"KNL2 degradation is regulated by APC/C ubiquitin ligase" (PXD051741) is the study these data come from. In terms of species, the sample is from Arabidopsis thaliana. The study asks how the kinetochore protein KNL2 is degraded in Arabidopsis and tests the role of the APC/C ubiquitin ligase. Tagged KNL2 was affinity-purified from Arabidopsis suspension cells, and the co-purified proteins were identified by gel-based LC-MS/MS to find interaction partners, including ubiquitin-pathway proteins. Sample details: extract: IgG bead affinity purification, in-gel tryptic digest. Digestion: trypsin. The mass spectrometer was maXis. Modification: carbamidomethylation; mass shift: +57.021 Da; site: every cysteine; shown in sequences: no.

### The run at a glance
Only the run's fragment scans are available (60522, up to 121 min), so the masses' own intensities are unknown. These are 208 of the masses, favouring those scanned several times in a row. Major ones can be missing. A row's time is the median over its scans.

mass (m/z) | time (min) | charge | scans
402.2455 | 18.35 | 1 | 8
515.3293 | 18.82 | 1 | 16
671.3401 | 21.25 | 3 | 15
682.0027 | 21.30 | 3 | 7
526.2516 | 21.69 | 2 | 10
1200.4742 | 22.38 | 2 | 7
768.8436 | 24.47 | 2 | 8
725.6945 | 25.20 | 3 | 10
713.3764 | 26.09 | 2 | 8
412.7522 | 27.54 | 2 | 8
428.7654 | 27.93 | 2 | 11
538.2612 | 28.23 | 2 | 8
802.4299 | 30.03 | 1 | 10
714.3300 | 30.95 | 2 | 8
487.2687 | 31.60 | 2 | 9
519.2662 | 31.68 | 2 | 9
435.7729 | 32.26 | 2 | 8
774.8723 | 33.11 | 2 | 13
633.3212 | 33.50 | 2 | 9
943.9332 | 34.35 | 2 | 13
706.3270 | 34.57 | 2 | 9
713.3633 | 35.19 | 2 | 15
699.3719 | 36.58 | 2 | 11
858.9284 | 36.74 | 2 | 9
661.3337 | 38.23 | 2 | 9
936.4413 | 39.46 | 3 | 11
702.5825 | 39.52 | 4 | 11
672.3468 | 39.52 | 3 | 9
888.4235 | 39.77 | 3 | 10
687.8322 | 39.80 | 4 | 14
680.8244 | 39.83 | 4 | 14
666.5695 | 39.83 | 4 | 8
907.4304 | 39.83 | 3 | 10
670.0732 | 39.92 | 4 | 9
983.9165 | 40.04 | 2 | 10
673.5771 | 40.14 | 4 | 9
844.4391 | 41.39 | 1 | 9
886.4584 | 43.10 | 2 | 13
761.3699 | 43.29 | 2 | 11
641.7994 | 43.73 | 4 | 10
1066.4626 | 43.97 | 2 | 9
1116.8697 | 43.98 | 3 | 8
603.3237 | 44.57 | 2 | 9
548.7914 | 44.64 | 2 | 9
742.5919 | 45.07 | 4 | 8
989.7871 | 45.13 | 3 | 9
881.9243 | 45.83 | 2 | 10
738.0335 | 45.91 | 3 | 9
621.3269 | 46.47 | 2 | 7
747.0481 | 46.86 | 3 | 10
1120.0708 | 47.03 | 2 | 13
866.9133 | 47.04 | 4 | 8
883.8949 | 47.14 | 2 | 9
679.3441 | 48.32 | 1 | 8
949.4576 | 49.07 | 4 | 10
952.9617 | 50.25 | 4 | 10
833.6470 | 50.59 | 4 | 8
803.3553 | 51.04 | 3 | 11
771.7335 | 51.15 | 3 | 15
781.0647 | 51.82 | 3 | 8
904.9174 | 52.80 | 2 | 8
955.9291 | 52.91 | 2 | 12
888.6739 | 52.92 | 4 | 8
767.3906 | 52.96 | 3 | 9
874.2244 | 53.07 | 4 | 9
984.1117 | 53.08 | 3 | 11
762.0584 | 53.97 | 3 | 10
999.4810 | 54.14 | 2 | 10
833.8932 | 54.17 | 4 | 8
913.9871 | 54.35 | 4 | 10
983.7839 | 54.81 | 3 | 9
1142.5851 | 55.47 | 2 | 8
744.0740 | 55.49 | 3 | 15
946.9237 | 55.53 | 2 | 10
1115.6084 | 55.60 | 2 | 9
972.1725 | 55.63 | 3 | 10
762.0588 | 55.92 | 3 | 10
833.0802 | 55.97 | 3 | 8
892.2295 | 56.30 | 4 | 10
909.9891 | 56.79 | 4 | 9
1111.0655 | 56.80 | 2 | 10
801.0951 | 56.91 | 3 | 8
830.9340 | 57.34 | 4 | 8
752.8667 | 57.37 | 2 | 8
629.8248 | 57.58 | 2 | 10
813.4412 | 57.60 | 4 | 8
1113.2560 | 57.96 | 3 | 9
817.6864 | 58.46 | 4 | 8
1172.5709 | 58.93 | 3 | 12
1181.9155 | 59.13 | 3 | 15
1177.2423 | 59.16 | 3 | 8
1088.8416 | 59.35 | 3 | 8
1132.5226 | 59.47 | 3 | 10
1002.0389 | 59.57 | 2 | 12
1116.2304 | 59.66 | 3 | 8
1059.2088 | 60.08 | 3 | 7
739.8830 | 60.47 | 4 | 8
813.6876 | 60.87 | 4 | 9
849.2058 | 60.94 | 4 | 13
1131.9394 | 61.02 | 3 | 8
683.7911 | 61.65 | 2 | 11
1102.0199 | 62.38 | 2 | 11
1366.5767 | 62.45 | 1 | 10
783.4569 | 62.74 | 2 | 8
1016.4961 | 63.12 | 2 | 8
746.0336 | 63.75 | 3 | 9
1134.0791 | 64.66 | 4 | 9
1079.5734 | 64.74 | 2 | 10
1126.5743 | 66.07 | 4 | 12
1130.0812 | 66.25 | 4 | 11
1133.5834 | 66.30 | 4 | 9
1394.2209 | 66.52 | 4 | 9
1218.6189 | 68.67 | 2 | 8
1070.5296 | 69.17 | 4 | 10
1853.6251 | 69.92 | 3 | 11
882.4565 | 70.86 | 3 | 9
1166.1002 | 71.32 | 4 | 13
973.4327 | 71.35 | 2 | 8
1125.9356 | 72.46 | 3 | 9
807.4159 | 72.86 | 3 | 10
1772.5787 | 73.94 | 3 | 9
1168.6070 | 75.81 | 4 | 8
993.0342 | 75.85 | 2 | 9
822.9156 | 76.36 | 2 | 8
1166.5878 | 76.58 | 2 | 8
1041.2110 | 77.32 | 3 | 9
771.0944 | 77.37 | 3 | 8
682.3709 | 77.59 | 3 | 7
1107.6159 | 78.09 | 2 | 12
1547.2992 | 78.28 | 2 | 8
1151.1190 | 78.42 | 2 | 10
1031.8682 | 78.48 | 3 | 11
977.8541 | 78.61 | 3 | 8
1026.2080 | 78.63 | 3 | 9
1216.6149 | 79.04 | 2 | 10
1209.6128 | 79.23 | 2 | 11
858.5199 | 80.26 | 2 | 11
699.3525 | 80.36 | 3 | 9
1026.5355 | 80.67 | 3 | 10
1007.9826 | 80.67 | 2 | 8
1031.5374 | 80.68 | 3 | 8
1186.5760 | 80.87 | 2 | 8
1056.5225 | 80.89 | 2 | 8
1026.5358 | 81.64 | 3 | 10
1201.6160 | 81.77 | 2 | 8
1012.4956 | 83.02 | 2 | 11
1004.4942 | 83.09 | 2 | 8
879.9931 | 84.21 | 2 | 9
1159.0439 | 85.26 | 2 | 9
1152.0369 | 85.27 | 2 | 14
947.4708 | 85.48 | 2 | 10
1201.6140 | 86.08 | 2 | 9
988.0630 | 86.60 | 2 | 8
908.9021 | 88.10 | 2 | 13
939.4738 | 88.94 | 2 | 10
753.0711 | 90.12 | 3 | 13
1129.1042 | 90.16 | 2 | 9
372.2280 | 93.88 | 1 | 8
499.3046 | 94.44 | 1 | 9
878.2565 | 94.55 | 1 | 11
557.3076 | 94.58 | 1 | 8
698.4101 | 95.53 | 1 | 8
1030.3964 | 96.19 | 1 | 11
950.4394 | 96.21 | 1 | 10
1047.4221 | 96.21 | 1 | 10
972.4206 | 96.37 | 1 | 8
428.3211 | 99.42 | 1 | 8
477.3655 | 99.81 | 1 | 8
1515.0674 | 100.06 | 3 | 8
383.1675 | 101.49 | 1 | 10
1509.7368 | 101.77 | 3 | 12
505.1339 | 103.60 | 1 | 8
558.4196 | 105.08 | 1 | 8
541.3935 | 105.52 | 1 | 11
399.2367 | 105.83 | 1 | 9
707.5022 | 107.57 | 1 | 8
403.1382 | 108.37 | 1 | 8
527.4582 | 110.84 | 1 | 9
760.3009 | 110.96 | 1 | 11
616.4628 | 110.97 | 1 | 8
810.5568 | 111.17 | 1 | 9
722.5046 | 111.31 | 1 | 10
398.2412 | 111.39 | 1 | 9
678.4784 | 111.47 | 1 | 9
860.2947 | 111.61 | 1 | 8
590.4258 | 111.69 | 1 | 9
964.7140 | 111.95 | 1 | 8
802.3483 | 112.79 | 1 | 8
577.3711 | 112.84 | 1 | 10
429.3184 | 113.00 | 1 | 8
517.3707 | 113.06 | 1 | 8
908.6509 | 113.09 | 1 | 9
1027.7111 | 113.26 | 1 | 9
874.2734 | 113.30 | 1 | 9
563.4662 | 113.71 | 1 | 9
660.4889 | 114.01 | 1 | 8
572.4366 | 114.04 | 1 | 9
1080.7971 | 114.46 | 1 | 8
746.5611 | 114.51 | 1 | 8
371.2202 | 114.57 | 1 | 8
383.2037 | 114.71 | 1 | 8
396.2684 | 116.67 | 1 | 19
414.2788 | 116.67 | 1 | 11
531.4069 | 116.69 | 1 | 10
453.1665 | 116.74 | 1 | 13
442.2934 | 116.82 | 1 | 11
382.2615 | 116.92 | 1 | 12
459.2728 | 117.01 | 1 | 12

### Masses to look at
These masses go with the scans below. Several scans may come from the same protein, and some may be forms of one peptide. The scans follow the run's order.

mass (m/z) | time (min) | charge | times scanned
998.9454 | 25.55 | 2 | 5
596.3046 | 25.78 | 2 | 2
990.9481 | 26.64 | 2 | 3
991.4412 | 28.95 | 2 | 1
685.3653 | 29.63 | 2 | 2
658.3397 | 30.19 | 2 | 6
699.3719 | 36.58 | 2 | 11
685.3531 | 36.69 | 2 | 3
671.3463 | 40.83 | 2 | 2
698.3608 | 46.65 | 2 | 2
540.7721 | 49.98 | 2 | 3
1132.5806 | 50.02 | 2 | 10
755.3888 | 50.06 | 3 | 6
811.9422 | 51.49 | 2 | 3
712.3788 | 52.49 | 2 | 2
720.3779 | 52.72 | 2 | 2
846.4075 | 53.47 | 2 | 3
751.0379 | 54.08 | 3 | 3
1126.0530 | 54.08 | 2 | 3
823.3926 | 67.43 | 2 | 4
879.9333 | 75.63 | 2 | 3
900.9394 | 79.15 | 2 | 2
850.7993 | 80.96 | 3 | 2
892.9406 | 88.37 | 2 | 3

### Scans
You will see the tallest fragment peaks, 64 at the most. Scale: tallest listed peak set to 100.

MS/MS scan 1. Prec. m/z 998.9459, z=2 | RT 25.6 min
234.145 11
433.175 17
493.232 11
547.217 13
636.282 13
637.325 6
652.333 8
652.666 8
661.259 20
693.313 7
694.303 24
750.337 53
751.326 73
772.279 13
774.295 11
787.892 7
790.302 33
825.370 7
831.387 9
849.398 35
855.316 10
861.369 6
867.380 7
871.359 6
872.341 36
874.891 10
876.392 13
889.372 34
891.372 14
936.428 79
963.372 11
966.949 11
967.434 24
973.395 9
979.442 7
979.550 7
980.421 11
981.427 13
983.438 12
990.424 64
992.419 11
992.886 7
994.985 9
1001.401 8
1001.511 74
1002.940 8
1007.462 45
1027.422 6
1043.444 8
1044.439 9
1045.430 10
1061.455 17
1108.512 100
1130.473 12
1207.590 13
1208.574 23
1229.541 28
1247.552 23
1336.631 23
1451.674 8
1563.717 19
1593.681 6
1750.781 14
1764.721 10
Peptide matches: {"M(+15.99)VGENNEVTASVGGGSSGNSK": "very high, 99%"}
From: Chaperone protein ClpC2, chloroplastic (CLPC2, Q9SXJ7)
Peak labels: 234.145 (y2), 433.175 (b4), 547.217 (b5), 661.259 (b6), 693.313 (y8), 750.337 (y9), 772.279 (b7-H2O), 790.302 (b7), 825.370 (b8-CH4SO), 831.387 (y10-H2O), 849.398 (y10), 861.369 (a8), 867.380 (y19-NH3 2+), 871.359 (b8-H2O), 872.341 (b8-NH3), 889.372 (b8), 936.428 (y11), 966.949 (precursor-CH4SO 2+), 973.395 (b9-NH3), 990.424 (b9), 1007.462 (y12), 1043.444 (b10-H2O), 1044.439 (b10-NH3), 1061.455 (b10), 1108.512 (y13), 1130.473 (b11-H2O), 1207.590 (y14), 1229.541 (b12-H2O), 1247.552 (b12), 1336.631 (y15), 1750.781 (y19)

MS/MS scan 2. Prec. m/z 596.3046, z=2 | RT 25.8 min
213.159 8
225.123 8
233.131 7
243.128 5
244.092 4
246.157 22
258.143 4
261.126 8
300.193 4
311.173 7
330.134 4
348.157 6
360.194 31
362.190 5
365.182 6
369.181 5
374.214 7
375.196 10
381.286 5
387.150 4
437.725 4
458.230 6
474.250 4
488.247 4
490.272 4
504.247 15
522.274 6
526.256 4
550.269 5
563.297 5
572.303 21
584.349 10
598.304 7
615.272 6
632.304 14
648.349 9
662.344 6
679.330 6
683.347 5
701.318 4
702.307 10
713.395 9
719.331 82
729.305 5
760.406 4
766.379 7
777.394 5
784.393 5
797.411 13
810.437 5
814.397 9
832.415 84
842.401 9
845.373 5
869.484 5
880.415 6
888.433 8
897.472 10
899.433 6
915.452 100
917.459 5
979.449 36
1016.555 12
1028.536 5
Peptide matches: {"VIM(+15.99)LSQEEAR": "very high, 99%"}
From: Chaperone protein ClpC2, chloroplastic (CLPC2, Q9SXJ7)
Peak labels: 213.159 (b2), 233.131 (internal-IM(+15.99)-CO), 246.157 (y2), 261.126 (internal-IM(+15.99)), 348.157 (internal-M(+15.99)LS), 360.194 (b3), 375.196 (y3), 387.150 (internal-QEE), 504.247 (y4), 615.272 (y5-NH3), 632.304 (y5), 701.318 (y6-H2O), 702.307 (y6-NH3), 719.331 (y6), 814.397 (y7-H2O), 832.415 (y7), 915.452 (y8-CH4SO), 979.449 (y8), 1028.536 (y9-CH4SO)

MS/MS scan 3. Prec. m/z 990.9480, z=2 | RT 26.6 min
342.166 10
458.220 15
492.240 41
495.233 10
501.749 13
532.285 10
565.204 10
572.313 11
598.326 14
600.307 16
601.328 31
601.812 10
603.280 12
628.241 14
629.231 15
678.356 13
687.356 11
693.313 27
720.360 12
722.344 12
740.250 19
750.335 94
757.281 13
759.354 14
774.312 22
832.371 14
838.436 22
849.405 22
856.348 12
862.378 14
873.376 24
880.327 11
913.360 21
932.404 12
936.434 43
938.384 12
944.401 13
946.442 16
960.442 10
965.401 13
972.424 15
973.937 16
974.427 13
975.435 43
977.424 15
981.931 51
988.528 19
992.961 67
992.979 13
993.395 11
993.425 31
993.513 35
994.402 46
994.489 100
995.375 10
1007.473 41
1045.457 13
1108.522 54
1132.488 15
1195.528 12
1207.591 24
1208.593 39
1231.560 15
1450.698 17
Compared with scan 1, the neutral mass is about 16.00 Da lighter. Recurring here: scan 1's y8, y9, y10, y11, y12, y13 and y14. Shifted by that mass: that scan's b7 to 774.312, b8 to 873.376, b9 to 974.427, b10 to 1045.457, b12 to 1231.560.
Peptide matches: {"MVGENNEVTASVGGGSSGNSK": "high, 90%"}
From: Chaperone protein ClpC2, chloroplastic (CLPC2, Q9SXJ7)
Peak labels: 492.240 (y5), 495.233 (y12-H2O 2+), 628.241 (b6-NH3), 693.313 (y8), 750.335 (y9), 757.281 (b7-NH3), 774.312 (b7), 832.371 (y10-NH3), 849.405 (y10), 856.348 (b8-NH3), 873.376 (b8), 936.434 (y11), 974.427 (b9), 981.931 (precursor-H2O 2+), 1007.473 (y12), 1045.457 (b10), 1108.522 (y13), 1132.488 (b11), 1207.591 (y14), 1231.560 (b12), 1450.698 (y16)

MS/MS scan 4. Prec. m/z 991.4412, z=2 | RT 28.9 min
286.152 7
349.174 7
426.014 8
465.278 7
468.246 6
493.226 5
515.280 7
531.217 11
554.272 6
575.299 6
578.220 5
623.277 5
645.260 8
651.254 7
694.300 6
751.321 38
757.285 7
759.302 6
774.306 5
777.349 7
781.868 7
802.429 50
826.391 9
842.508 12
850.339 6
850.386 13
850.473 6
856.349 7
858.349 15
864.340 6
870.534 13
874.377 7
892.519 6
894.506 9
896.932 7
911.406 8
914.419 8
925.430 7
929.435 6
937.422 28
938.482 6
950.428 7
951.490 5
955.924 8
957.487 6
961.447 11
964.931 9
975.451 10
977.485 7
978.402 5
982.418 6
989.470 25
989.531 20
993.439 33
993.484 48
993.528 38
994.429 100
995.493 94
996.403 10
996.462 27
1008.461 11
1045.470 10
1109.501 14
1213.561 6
Against scan 3, the neutral mass is about 0.99 Da heavier. Shared peaks include scan 3's b7 and b10. Shifted by that mass: that scan's y5 to 493.226, y8 to 694.300, y9 to 751.321, y10 to 850.386, y11 to 937.422.
Peptide matches: {"MVGENNEVTASVGGGSSGN(+0.98)SK": "high, 85%"}
From: Chaperone protein ClpC2, chloroplastic (CLPC2, Q9SXJ7)
Peak labels: 349.174 (y3), 493.226 (y5), 531.217 (b5), 645.260 (b6), 694.300 (y8), 751.321 (y9), 757.285 (b7-NH3), 774.306 (b7), 850.386 (y10), 856.349 (b8-NH3), 937.422 (y11), 982.418 (precursor-H2O 2+), 1008.461 (y12), 1045.470 (b10), 1109.501 (y13), 1213.561 (b12-H2O)

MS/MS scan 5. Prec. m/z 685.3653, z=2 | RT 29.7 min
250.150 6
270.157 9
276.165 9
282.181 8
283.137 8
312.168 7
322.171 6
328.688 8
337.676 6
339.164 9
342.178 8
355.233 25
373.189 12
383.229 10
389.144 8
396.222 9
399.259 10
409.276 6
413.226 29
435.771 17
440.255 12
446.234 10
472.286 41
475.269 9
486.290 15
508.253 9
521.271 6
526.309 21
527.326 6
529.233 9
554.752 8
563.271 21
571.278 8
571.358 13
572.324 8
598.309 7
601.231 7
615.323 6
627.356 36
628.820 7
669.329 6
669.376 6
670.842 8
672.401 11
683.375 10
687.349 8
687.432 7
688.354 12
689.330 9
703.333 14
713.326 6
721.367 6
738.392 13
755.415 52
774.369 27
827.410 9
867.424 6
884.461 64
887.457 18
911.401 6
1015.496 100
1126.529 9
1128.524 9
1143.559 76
Peptide matches: {"LLQMEQTLHTR": "very high, 99%"}
From: Chaperone protein ClpC2, chloroplastic (CLPC2, Q9SXJ7)
Peak labels: 276.165 (y2), 355.233 (b3), 373.189 (internal-LQM), 413.226 (y3), 508.253 (y8 2+), 526.309 (y4), 563.271 (y9-H2O 2+), 598.309 (b10 2+), 615.323 (b5), 627.356 (y5), 628.820 (y10 2+), 738.392 (y6-NH3), 755.415 (y6), 867.424 (y7-NH3), 884.461 (y7), 1015.496 (y8), 1126.529 (y9-NH3), 1143.559 (y9)

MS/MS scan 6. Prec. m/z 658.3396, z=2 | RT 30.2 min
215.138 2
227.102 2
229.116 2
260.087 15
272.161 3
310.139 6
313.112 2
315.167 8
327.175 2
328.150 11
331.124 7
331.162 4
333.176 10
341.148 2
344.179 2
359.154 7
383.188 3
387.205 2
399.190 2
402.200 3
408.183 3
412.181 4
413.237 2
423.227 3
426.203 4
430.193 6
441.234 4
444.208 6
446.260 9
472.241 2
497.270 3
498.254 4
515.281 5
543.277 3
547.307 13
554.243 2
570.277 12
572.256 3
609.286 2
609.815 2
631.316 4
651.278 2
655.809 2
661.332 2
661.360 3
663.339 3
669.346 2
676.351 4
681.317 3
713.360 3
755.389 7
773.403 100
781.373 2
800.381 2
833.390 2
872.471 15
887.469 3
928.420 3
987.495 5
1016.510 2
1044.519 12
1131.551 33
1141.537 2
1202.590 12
Peptide matches: {"IASGDVPETIEGK": "very high, 99%"}
From: Chaperone protein ClpC2, chloroplastic (CLPC2, Q9SXJ7) (or a close relative)
Peak labels: 215.138 (internal-TI), 227.102 (internal-PE), 260.087 (internal-SGD), 272.161 (b3), 310.139 (internal-PET-H2O), 315.167 (y3-H2O), 328.150 (internal-PET), 331.124 (internal-ASGD), 333.176 (y3), 344.179 (internal-ETI), 359.154 (internal-SGDV), 387.205 (y7 2+), 441.234 (internal-PETI), 444.208 (b5), 446.260 (y4), 515.281 (a6), 543.277 (b6), 547.307 (y5), 570.277 (internal-PETIE), 676.351 (y6), 755.389 (y7-H2O), 773.403 (y7), 872.471 (y8), 987.495 (y9), 1044.519 (y10), 1131.551 (y11), 1202.590 (y12)

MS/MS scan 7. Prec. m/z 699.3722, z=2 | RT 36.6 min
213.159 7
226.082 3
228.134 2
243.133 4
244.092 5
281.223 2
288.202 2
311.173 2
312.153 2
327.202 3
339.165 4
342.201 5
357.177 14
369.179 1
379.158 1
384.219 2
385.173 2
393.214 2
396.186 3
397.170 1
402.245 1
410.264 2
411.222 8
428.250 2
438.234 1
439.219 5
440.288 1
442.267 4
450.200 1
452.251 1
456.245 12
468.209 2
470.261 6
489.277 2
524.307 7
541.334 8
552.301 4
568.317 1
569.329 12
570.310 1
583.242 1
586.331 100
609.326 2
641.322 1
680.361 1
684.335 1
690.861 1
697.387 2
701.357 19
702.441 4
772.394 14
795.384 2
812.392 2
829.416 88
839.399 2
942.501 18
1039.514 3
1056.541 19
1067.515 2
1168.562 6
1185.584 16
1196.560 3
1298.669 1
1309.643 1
Peptide matches: {"VLENLGADPSNIR": "very high, 99%"}
From: Chaperone protein ClpC2, chloroplastic (CLPC2, Q9SXJ7) (or a close relative)
Peak labels: 213.159 (b2), 226.082 (internal-EN-H2O), 228.134 (internal-NL), 243.133 (internal-LE), 244.092 (internal-EN), 288.202 (y2), 339.165 (internal-LEN-H2O), 342.201 (b3), 357.177 (internal-LEN), 402.245 (y3), 428.250 (a4), 438.234 (b4-H2O), 439.219 (b4-NH3), 456.245 (b4), 470.261 (internal-LENL), 489.277 (y4), 541.334 (a5), 552.301 (b5-NH3), 568.317 (y5-H2O), 569.329 (b5), 586.331 (y5), 609.326 (b6-NH3), 641.322 (y12-NH3 2+), 680.361 (b7-NH3), 684.335 (y6-NH3), 690.861 (precursor-NH3 2+), 697.387 (b7), 701.357 (y6), 772.394 (y7), 795.384 (b8-NH3), 812.392 (y8-NH3), 829.416 (y8), 942.501 (y9), 1039.514 (y10-NH3), 1056.541 (y10), 1168.562 (y11-NH3), 1185.584 (y11), 1298.669 (y12)

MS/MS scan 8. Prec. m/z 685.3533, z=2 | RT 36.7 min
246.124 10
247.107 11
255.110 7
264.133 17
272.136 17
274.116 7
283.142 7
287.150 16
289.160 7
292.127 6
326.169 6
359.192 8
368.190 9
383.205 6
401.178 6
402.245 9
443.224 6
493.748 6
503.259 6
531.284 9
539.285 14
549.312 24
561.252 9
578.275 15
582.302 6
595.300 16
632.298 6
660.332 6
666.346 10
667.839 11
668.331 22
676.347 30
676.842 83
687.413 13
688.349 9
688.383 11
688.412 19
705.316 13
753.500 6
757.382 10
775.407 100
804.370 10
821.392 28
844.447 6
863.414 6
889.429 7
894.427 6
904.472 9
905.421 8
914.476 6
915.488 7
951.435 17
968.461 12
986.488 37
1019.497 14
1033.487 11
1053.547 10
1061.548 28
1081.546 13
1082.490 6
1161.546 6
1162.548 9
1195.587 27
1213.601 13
Peptide matches: {"QYFRPEFLNR": "very high, 99%"}
From: Chaperone protein ClpC2, chloroplastic (CLPC2, Q9SXJ7) (or a close relative)
Peak labels: 264.133 (a2), 272.136 (y2-NH3), 274.116 (b2-H2O), 289.160 (y2), 292.127 (b2), 383.205 (internal-RPE), 402.245 (y3), 531.284 (y8-NH3 2+), 549.312 (y4), 578.275 (b4-NH3), 595.300 (b4), 676.347 (precursor-H2O 2+), 676.842 (precursor-NH3 2+), 775.407 (y6), 804.370 (b6-NH3), 821.392 (b6), 914.476 (y7-NH3), 951.435 (b7-NH3), 968.461 (b7), 1053.547 (a8), 1061.548 (y8-NH3), 1081.546 (b8), 1195.587 (b9)

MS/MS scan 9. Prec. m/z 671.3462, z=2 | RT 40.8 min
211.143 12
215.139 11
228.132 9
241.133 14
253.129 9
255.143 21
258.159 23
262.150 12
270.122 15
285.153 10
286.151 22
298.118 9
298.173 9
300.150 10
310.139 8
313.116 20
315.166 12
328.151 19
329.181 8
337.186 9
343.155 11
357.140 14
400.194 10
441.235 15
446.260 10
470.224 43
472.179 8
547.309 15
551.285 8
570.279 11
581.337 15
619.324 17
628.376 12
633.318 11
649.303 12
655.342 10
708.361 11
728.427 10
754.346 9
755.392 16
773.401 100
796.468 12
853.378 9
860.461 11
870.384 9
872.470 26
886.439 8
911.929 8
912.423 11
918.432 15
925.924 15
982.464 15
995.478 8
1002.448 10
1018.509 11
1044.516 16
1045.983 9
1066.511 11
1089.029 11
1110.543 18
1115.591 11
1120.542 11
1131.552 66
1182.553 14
Relative to scan 6, the neutral mass is about 26.01 Da heavier. The peaks in common include that scan's y4, y5, y7, y8, y10 and y11. Moved by the same mass: scan 6's b3 to 298.173, b5 to 470.224.
Peptide matches: {"(+26.02)-IASGDVPETIEGK": "high, 85%"}
From: Chaperone protein ClpC2, chloroplastic (CLPC2, Q9SXJ7) (or a close relative)
Peak labels: 211.143 (b2), 298.173 (b3), 310.139 (internal-PET-H2O), 315.166 (y3-H2O), 328.151 (internal-PET), 337.186 (b4-H2O), 441.235 (internal-PETI), 446.260 (y4), 470.224 (b5), 547.309 (y5), 551.285 (b6-H2O), 570.279 (internal-PETIE), 755.392 (y7-H2O), 773.401 (y7), 872.470 (y8), 1044.516 (y10), 1120.542 (b11-H2O), 1131.552 (y11)

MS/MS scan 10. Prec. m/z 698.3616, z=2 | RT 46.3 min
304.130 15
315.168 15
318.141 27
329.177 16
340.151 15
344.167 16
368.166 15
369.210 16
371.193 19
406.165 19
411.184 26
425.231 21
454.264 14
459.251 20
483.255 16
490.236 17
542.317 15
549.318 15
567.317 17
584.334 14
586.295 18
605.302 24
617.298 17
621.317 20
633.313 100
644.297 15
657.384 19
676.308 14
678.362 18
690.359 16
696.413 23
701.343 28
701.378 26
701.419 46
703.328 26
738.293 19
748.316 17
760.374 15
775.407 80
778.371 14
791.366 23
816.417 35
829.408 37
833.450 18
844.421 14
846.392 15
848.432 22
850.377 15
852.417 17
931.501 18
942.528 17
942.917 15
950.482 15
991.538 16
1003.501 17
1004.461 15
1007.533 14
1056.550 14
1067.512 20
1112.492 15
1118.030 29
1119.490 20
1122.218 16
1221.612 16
Compared with scan 8, the neutral mass is about 26.02 Da heavier. Recurring here: scan 8's y4 and y6. Moved by the same mass: that scan's b2 to 318.141, b4 to 621.317, b9 to 1221.612.
Peptide matches: {"(+26.02)-QYFRPEFLNR": "moderate, 80%"}
From: Chaperone protein ClpC2, chloroplastic (CLPC2, Q9SXJ7) (or a close relative), if the peptide is right
Peak labels: 318.141 (b2), 549.318 (y4), 621.317 (b4), 678.362 (y5), 701.343 (b5-NH3), 775.407 (y6), 829.408 (b6-H2O), 931.501 (y7), 1221.612 (b9)

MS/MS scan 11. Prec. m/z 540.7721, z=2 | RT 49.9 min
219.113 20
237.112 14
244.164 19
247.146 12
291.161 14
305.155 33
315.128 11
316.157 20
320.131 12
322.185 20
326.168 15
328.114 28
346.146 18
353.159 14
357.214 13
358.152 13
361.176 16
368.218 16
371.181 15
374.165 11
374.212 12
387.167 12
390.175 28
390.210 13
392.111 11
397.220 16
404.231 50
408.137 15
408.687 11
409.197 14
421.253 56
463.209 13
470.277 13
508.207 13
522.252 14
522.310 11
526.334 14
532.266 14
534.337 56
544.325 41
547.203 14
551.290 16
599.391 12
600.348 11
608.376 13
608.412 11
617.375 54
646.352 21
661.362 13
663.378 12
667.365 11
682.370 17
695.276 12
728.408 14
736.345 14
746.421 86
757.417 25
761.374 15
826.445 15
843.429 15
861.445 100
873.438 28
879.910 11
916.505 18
Peptide matches: {"(+42.01)-LDEM(+15.99)IVFR": "very low, 25%"}
From: Chaperone protein ClpC2, chloroplastic (CLPC2, Q9SXJ7) (or a close relative), if the peptide is right
Peak labels: 322.185 (y2), 404.231 (y3-NH3), 421.253 (y3), 532.266 (precursor-NH3 2+), 534.337 (y4), 547.203 (b4), 617.375 (y5-CH4SO), 746.421 (y6-CH4SO), 861.445 (y7-CH4SO)

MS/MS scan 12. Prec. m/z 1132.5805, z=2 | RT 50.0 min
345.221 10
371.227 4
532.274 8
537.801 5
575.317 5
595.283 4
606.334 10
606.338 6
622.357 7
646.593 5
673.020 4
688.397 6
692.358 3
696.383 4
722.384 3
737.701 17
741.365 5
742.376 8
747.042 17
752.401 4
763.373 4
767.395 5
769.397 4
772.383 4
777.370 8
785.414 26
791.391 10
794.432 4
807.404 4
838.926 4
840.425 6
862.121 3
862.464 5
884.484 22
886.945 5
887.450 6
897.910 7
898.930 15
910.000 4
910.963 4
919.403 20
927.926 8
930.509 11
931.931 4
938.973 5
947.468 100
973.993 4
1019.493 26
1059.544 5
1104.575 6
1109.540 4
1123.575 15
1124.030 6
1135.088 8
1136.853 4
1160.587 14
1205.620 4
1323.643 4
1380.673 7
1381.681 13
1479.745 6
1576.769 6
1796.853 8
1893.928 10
Peptide matches: {"LIGSPPGYVGYTEGGQLTEAVR": "very high, 99%"}
From: Chaperone protein ClpC2, chloroplastic (CLPC2, Q9SXJ7) (or a close relative)
Peak labels: 345.221 (y3), 371.227 (b4), 575.317 (y5), 622.357 (b7), 688.397 (y6), 767.395 (b8-H2O), 785.414 (b8), 884.484 (b9), 898.930 (y17 2+), 930.509 (y9), 938.973 (y18-NH3 2+), 947.468 (y18 2+), 1019.493 (y20 2+), 1059.544 (y10), 1104.575 (b11), 1123.575 (precursor-H2O 2+), 1160.587 (y11), 1205.620 (b12), 1323.643 (y12), 1380.673 (y13), 1479.745 (y14), 1576.769 (b16), 1796.853 (y17), 1893.928 (y18)

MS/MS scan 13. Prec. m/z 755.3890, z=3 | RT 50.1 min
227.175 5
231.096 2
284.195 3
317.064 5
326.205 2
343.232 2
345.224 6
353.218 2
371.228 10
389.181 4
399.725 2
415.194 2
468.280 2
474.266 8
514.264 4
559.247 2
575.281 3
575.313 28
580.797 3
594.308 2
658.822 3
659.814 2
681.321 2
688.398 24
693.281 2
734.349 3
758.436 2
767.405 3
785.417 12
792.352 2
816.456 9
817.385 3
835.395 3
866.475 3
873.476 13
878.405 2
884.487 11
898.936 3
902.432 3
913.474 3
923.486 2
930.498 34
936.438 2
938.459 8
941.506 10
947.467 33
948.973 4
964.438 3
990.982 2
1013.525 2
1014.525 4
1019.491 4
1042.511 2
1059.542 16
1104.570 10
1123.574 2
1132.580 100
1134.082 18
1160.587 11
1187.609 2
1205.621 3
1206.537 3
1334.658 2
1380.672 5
The same neutral mass as scan 12, at another charge and at about the same time. Recurring here: that scan's y6, y9, y10, y11, y13, y17 2+, y18 2+ and y20 2+.
Peptide matches: {"LIGSPPGYVGYTEGGQLTEAVR": "very high, 99%"}
From: Chaperone protein ClpC2, chloroplastic (CLPC2, Q9SXJ7) (or a close relative)
Peak labels: 227.175 (b2), 231.096 (internal-TE), 284.195 (b3), 343.232 (a4), 345.224 (y3), 353.218 (b4-H2O), 371.228 (b4), 399.725 (y7-H2O 2+), 415.194 (internal-PPGY), 468.280 (b5), 474.266 (y4), 514.264 (internal-PPGYV), 575.313 (y5), 580.797 (y11 2+), 688.398 (y6), 767.405 (b8-H2O), 785.417 (b8), 816.456 (y7), 866.475 (b9-H2O), 873.476 (y8), 884.487 (b9), 898.936 (y17 2+), 913.474 (y9-NH3), 930.498 (y9), 938.459 (y18-H2O 2+), 941.506 (b10), 947.467 (y18 2+), 990.982 (y19 2+), 1019.491 (y20 2+), 1042.511 (y10-NH3), 1059.542 (y10), 1104.570 (b11), 1132.580 (precursor 2+), 1160.587 (y11), 1187.609 (b12-H2O), 1205.621 (b12), 1334.658 (b13), 1380.672 (y13)

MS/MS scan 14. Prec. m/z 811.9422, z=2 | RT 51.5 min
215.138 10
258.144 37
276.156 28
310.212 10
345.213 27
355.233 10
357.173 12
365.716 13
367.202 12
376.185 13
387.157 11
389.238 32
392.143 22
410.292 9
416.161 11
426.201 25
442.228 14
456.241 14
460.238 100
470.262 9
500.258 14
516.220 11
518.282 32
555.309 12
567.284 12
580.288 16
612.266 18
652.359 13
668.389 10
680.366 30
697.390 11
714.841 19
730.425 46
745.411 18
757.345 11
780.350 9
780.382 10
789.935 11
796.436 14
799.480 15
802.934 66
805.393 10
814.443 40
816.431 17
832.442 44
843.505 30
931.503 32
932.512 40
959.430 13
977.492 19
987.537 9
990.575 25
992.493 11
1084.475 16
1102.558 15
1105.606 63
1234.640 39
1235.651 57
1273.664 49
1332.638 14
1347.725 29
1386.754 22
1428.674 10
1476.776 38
Peptide matches: {"RPYTLVLFDEIEK": "very high, 99%"}
From: Chaperone protein ClpC2, chloroplastic (CLPC2, Q9SXJ7)
Peak labels: 258.144 (y2-H2O), 276.156 (y2), 365.716 (b6 2+), 376.185 (internal-LFD), 389.238 (y3), 392.143 (internal-FDE), 500.258 (b4-H2O), 518.282 (b4), 730.425 (b6), 780.382 (y6), 802.934 (precursor-H2O 2+), 843.505 (b7), 990.575 (b8), 1105.606 (b9), 1234.640 (b10), 1235.651 (b10 iso1), 1347.725 (b11), 1476.776 (b12)

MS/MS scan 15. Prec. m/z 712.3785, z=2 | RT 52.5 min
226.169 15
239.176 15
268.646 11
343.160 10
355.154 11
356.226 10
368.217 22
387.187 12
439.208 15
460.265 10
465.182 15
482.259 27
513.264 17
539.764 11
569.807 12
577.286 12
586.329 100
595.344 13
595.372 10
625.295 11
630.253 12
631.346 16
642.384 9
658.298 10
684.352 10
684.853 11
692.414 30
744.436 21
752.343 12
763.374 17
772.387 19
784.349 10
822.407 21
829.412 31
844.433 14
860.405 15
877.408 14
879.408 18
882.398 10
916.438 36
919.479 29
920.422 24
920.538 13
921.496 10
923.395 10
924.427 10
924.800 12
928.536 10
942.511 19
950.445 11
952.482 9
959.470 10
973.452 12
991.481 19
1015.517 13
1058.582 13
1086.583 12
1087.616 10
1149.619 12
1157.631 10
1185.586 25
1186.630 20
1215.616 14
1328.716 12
Against scan 7, the neutral mass is about 26.01 Da heavier. The peaks in common include scan 7's y5, y7, y8, y9 and y11. Shifted by that mass: that scan's b2 to 239.176, b3 to 368.217, b4 to 482.259, b5 to 595.344.
Peptide matches: {"(+26.02)-VLENLGADPSNIR": "high, 85%"}
From: Chaperone protein ClpC2, chloroplastic (CLPC2, Q9SXJ7) (or a close relative)
Peak labels: 239.176 (b2), 368.217 (b3), 482.259 (b4), 586.329 (y5), 595.344 (b5), 772.387 (y7), 829.412 (y8), 942.511 (y9), 1185.586 (y11)

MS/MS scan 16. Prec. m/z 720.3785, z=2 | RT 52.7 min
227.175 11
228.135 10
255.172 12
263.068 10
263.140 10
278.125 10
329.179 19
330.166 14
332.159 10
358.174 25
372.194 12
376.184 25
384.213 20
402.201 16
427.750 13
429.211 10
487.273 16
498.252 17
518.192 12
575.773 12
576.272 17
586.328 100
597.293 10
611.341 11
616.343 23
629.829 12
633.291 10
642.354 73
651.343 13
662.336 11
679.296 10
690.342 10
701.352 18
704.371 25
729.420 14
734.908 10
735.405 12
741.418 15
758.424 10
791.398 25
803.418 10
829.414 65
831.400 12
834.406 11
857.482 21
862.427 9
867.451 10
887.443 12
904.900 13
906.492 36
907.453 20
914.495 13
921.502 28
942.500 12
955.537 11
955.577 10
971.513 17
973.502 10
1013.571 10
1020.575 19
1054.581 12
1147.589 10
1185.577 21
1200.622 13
Against scan 7, the neutral mass is about 42.01 Da heavier. Shared peaks include that scan's y5, y6, y8, y9 and y11. Shifted by that mass: that scan's b2 to 255.172, b3 to 384.213, b4 to 498.252, b5 to 611.341.
Peptide matches: {"(+42.01)-VLENLGADPSNIR": "high, 85%"}
From: Chaperone protein ClpC2, chloroplastic (CLPC2, Q9SXJ7) (or a close relative)
Peak labels: 227.175 (a2), 255.172 (b2), 384.213 (b3), 498.252 (b4), 586.328 (y5), 611.341 (b5), 651.343 (b6-NH3), 701.352 (y6), 829.414 (y8), 942.500 (y9), 1185.577 (y11)

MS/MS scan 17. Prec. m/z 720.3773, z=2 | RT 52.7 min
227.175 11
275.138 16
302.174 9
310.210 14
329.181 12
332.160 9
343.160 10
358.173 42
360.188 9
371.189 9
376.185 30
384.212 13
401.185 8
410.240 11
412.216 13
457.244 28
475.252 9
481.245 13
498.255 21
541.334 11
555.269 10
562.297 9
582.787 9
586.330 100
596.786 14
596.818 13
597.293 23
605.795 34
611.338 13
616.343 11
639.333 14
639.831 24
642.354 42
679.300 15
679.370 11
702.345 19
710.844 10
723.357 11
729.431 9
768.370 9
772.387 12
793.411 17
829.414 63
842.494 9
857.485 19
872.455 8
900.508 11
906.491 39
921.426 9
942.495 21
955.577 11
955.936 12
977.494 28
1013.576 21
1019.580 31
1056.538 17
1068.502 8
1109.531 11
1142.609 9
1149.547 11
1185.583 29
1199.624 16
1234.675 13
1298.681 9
The same precursor as scan 16 and at about the same time. The peaks in common include that scan's b3, b4, b5, y5, y8, y9 and y11.
Peptide matches: {"(+42.01)-VLENLGADPSNIR": "high, 90%"}
From: Chaperone protein ClpC2, chloroplastic (CLPC2, Q9SXJ7) (or a close relative)
Peak labels: 227.175 (a2), 384.212 (b3), 412.216 (internal-PSNI), 498.255 (b4), 586.330 (y5), 611.338 (b5), 772.387 (y7), 829.414 (y8), 942.495 (y9), 1056.538 (y10), 1185.583 (y11)

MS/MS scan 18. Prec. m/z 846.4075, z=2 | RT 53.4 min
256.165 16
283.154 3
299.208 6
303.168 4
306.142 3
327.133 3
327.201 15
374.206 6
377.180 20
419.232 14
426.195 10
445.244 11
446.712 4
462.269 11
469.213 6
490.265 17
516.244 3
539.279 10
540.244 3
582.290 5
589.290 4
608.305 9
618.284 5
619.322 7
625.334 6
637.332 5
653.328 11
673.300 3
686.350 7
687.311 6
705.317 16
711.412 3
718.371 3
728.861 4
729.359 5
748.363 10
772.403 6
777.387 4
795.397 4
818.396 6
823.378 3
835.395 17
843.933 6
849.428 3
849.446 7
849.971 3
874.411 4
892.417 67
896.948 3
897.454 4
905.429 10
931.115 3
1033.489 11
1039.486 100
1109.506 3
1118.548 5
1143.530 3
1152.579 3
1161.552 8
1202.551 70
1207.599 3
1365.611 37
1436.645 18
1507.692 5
Peptide matches: {"ALAAYYFGSEEAMIR": "very high, 99%"}
From: Chaperone protein ClpC2, chloroplastic (CLPC2, Q9SXJ7) (or a close relative)
Peak labels: 256.165 (b3), 299.208 (a4), 306.142 (internal-AAY), 327.133 (internal-YY), 327.201 (b4), 446.712 (y8 2+), 462.269 (a5), 490.265 (b5), 619.322 (y5), 625.334 (a6), 653.328 (b6), 748.363 (y6), 835.395 (y7), 874.411 (y8-H2O), 892.417 (y8), 1039.486 (y9), 1365.611 (y11), 1436.645 (y12), 1507.692 (y13)

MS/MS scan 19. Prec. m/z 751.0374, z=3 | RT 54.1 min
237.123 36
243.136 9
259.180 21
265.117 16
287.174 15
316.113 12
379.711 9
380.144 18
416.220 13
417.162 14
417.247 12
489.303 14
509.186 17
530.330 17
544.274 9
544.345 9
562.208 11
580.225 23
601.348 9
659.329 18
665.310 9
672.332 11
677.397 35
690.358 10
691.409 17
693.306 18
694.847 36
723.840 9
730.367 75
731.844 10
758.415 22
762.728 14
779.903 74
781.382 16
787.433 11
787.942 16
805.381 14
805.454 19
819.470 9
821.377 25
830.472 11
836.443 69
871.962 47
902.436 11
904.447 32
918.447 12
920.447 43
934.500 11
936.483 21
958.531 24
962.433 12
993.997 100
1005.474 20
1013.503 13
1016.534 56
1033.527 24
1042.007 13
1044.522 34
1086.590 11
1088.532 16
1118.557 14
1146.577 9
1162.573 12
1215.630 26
Peptide matches: {"YTDEALVAAAQLSHQYISDR": "very high, 99%"}
From: Chaperone protein ClpC2, chloroplastic (CLPC2, Q9SXJ7)
Peak labels: 237.123 (a2), 265.117 (b2), 316.113 (internal-DEA), 380.144 (b3), 417.162 (internal-TDEA), 509.186 (b4), 562.208 (b5-H2O), 580.225 (b5), 659.329 (y11 2+), 665.310 (a6), 693.306 (b6), 694.847 (y12 2+), 730.367 (y13 2+), 779.903 (y14 2+), 781.382 (y6), 836.443 (y15 2+), 871.962 (y16 2+), 918.447 (y7), 936.483 (y17 2+), 993.997 (y18 2+), 1044.522 (y19 2+), 1118.557 (y9)

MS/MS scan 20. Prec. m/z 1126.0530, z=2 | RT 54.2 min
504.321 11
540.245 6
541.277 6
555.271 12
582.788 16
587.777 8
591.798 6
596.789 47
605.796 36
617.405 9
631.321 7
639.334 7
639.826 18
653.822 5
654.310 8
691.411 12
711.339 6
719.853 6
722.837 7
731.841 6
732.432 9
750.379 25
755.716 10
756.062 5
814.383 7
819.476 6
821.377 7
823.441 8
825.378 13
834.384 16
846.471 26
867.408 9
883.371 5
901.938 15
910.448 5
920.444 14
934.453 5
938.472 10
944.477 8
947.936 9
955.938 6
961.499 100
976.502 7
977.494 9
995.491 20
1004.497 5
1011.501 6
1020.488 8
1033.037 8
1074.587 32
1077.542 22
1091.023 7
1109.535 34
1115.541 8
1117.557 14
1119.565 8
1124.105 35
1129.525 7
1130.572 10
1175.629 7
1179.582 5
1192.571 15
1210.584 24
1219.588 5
Peptide matches: {"YTDEALVAAAQLSHQYISDR": "low, 60%"}
From: Chaperone protein ClpC2, chloroplastic (CLPC2, Q9SXJ7), if the peptide is right
Peak labels: 934.453 (b9), 1115.541 (b11-H2O), 1117.557 (precursor-NH3 2+)

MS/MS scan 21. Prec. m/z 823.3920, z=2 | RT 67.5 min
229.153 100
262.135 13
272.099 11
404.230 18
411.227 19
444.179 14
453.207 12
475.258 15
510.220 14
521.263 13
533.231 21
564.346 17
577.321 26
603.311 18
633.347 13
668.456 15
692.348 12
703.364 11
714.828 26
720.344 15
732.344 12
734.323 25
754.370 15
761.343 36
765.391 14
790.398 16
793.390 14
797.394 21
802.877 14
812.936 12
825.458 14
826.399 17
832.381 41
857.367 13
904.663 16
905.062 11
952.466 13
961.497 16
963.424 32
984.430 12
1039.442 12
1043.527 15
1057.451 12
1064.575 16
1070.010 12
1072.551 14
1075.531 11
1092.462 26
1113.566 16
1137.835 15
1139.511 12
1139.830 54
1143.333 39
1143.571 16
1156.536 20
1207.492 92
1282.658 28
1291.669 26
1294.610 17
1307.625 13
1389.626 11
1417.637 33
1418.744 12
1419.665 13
Peptide matches: {"VGGFAAEEAMEDPIPI": "moderate, 80%"}
From: Chaperone protein ClpC2, chloroplastic (CLPC2, Q9SXJ7), if the peptide is right
Peak labels: 229.153 (y2), 761.343 (b8), 832.381 (b9), 963.424 (b10), 1092.462 (b11), 1207.492 (b12), 1389.626 (a14), 1417.637 (b14)

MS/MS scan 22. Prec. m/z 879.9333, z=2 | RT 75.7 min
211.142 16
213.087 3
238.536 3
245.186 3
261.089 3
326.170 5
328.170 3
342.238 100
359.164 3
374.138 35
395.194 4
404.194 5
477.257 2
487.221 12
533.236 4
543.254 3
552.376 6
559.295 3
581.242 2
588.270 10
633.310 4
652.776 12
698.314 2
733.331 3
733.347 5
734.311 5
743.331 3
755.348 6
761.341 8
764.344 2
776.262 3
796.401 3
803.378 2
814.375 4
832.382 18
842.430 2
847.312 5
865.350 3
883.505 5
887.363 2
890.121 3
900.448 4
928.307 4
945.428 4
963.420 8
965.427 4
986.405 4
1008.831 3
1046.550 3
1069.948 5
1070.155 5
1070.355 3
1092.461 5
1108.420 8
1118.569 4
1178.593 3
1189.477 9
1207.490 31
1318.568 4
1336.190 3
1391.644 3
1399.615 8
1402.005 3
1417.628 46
Peptide matches: {"VGGFAAEEAMEDPIPIL": "high, 90%"}
From: Chaperone protein ClpC2, chloroplastic (CLPC2, Q9SXJ7)
Peak labels: 211.142 (internal-PI), 213.087 (internal-DP), 245.186 (y2), 261.089 (internal-ME), 326.170 (internal-DPI), 342.238 (y3), 552.376 (y5), 733.347 (a8), 743.331 (b8-H2O), 761.341 (b8), 814.375 (b9-H2O), 832.382 (b9), 963.420 (b10), 1092.461 (b11), 1189.477 (b12-H2O), 1207.490 (b12), 1399.615 (b14-H2O), 1417.628 (b14)

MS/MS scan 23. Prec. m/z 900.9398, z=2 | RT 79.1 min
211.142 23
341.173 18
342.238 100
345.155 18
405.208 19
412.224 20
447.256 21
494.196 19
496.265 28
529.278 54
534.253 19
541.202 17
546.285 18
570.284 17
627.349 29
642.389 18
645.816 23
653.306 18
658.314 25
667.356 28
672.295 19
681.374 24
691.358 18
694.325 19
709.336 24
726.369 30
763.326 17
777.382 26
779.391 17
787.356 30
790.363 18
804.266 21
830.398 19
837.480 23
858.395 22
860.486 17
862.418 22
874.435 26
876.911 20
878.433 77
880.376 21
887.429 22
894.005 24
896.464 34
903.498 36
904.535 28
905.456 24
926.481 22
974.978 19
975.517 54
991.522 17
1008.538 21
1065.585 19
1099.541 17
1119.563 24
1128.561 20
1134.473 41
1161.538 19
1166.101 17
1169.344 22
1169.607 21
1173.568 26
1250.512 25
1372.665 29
Peptide matches: {"(+26.02)-VGGFAAEEAM(+15.99)EDPIPIL": "very low, 35%"}
From: Chaperone protein ClpC2, chloroplastic (CLPC2, Q9SXJ7), if the peptide is right
Peak labels: 342.238 (y3), 529.278 (b6), 658.314 (b7), 787.356 (b8), 830.398 (a9), 858.395 (b9), 1134.473 (b11)

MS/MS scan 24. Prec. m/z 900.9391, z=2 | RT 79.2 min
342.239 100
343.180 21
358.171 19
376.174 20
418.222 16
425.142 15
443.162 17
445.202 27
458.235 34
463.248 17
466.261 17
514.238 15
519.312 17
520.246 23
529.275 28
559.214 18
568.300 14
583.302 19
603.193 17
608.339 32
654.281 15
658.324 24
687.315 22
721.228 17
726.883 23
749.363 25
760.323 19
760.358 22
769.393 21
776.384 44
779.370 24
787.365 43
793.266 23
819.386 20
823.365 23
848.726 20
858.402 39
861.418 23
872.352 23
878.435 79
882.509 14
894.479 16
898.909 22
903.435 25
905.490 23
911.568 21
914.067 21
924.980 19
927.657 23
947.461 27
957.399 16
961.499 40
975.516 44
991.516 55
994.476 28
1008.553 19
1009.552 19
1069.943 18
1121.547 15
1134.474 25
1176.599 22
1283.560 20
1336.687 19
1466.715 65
Peptide matches: {"(+26.02)-VGGFAAEEAM(+15.99)EDPIPIL": "low, 40%"}
From: Chaperone protein ClpC2, chloroplastic (CLPC2, Q9SXJ7), if the peptide is right
Peak labels: 342.239 (y3), 458.235 (b5), 529.275 (b6), 658.324 (b7), 787.365 (b8), 858.402 (b9), 1134.474 (b11)

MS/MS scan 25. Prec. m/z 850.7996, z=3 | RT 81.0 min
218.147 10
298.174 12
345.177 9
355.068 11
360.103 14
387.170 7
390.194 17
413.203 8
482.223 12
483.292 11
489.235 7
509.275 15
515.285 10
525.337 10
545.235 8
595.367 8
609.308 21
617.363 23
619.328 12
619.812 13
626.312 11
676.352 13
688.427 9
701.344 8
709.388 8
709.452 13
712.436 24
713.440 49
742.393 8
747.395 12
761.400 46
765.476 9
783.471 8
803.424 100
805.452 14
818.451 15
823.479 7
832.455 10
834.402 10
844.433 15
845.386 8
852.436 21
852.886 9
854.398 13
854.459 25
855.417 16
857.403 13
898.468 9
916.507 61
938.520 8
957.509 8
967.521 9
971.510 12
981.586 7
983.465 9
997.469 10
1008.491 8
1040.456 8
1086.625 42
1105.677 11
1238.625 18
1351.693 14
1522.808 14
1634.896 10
Peptide matches: unidentified

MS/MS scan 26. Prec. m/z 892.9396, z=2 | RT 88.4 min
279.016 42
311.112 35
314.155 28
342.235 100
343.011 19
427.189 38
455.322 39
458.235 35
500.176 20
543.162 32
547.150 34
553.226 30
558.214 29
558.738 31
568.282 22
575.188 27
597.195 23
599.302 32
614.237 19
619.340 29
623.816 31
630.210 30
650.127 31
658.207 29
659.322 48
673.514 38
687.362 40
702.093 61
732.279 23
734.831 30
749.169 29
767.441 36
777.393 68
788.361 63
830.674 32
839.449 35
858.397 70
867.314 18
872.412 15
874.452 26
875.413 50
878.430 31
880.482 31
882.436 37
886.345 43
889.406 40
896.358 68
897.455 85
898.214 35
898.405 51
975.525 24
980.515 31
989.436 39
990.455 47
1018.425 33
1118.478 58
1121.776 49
Peptide matches: {"(+26.02)-VGGFAAEEAMEDPIPIL": "very low, 30%"}
From: Chaperone protein ClpC2, chloroplastic (CLPC2, Q9SXJ7), if the peptide is right
Peak labels: 342.235 (y3), 455.322 (y4), 458.235 (b5), 858.397 (b9), 980.515 (y9-H2O), 989.436 (b10), 1118.478 (b11)

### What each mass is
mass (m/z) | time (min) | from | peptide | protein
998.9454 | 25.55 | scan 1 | M(+15.99)VGENNEVTASVGGGSSGNSK | CLPC2
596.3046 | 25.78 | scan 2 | VIM(+15.99)LSQEEAR | CLPC2
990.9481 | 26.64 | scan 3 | MVGENNEVTASVGGGSSGNSK | CLPC2
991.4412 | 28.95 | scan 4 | MVGENNEVTASVGGGSSGN(+0.98)SK | CLPC2
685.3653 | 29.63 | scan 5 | LLQMEQTLHTR | CLPC2
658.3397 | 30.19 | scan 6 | IASGDVPETIEGK | CLPC2 (or a close relative)
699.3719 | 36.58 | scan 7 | VLENLGADPSNIR | CLPC2 (or a close relative)
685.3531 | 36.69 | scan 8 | QYFRPEFLNR | CLPC2 (or a close relative)
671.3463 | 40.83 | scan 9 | (+26.02)-IASGDVPETIEGK | CLPC2 (or a close relative)
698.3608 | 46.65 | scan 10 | (+26.02)-QYFRPEFLNR (uncertain) | CLPC2 (or a close relative), if the peptide is right
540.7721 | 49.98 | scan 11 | (+42.01)-LDEM(+15.99)IVFR (only a guess) | CLPC2 (or a close relative), if the peptide is right
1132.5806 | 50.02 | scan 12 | LIGSPPGYVGYTEGGQLTEAVR | CLPC2 (or a close relative)
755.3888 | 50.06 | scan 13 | LIGSPPGYVGYTEGGQLTEAVR | CLPC2 (or a close relative)
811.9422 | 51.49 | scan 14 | RPYTLVLFDEIEK | CLPC2
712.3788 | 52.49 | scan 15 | (+26.02)-VLENLGADPSNIR | CLPC2 (or a close relative)
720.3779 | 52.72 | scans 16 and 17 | (+42.01)-VLENLGADPSNIR | CLPC2 (or a close relative)
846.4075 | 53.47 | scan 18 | ALAAYYFGSEEAMIR | CLPC2 (or a close relative)
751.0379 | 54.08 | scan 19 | YTDEALVAAAQLSHQYISDR | CLPC2
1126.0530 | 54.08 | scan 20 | YTDEALVAAAQLSHQYISDR (uncertain) | CLPC2, if the peptide is right
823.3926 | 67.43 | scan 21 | VGGFAAEEAMEDPIPI (uncertain) | CLPC2, if the peptide is right
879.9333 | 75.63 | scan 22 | VGGFAAEEAMEDPIPIL | CLPC2
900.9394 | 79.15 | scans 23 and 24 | (+26.02)-VGGFAAEEAM(+15.99)EDPIPIL (only a guess) | CLPC2, if the peptide is right
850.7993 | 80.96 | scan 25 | unknown | -
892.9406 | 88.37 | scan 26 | (+26.02)-VGGFAAEEAMEDPIPIL (only a guess) | CLPC2, if the peptide is right

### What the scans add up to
- Scans 1, 2, 3, 4, 5, 6, 7, 8, 9, 12, 13, 14, 15, 16, 17, 18, 19 and 22: 11 peptides of Chaperone protein ClpC2, chloroplastic (CLPC2, Q9SXJ7). These scans cover residues 125-134, 236-248, 254-274, 340-352, 481-500, 620-630, 678-692, 707-728, 730-742, 819-828 and 936-952 of its 952 residues. 5 of the peptides could also come from a close relative. Scans 10, 11, 20, 21, 23, 24 and 26 may belong here too.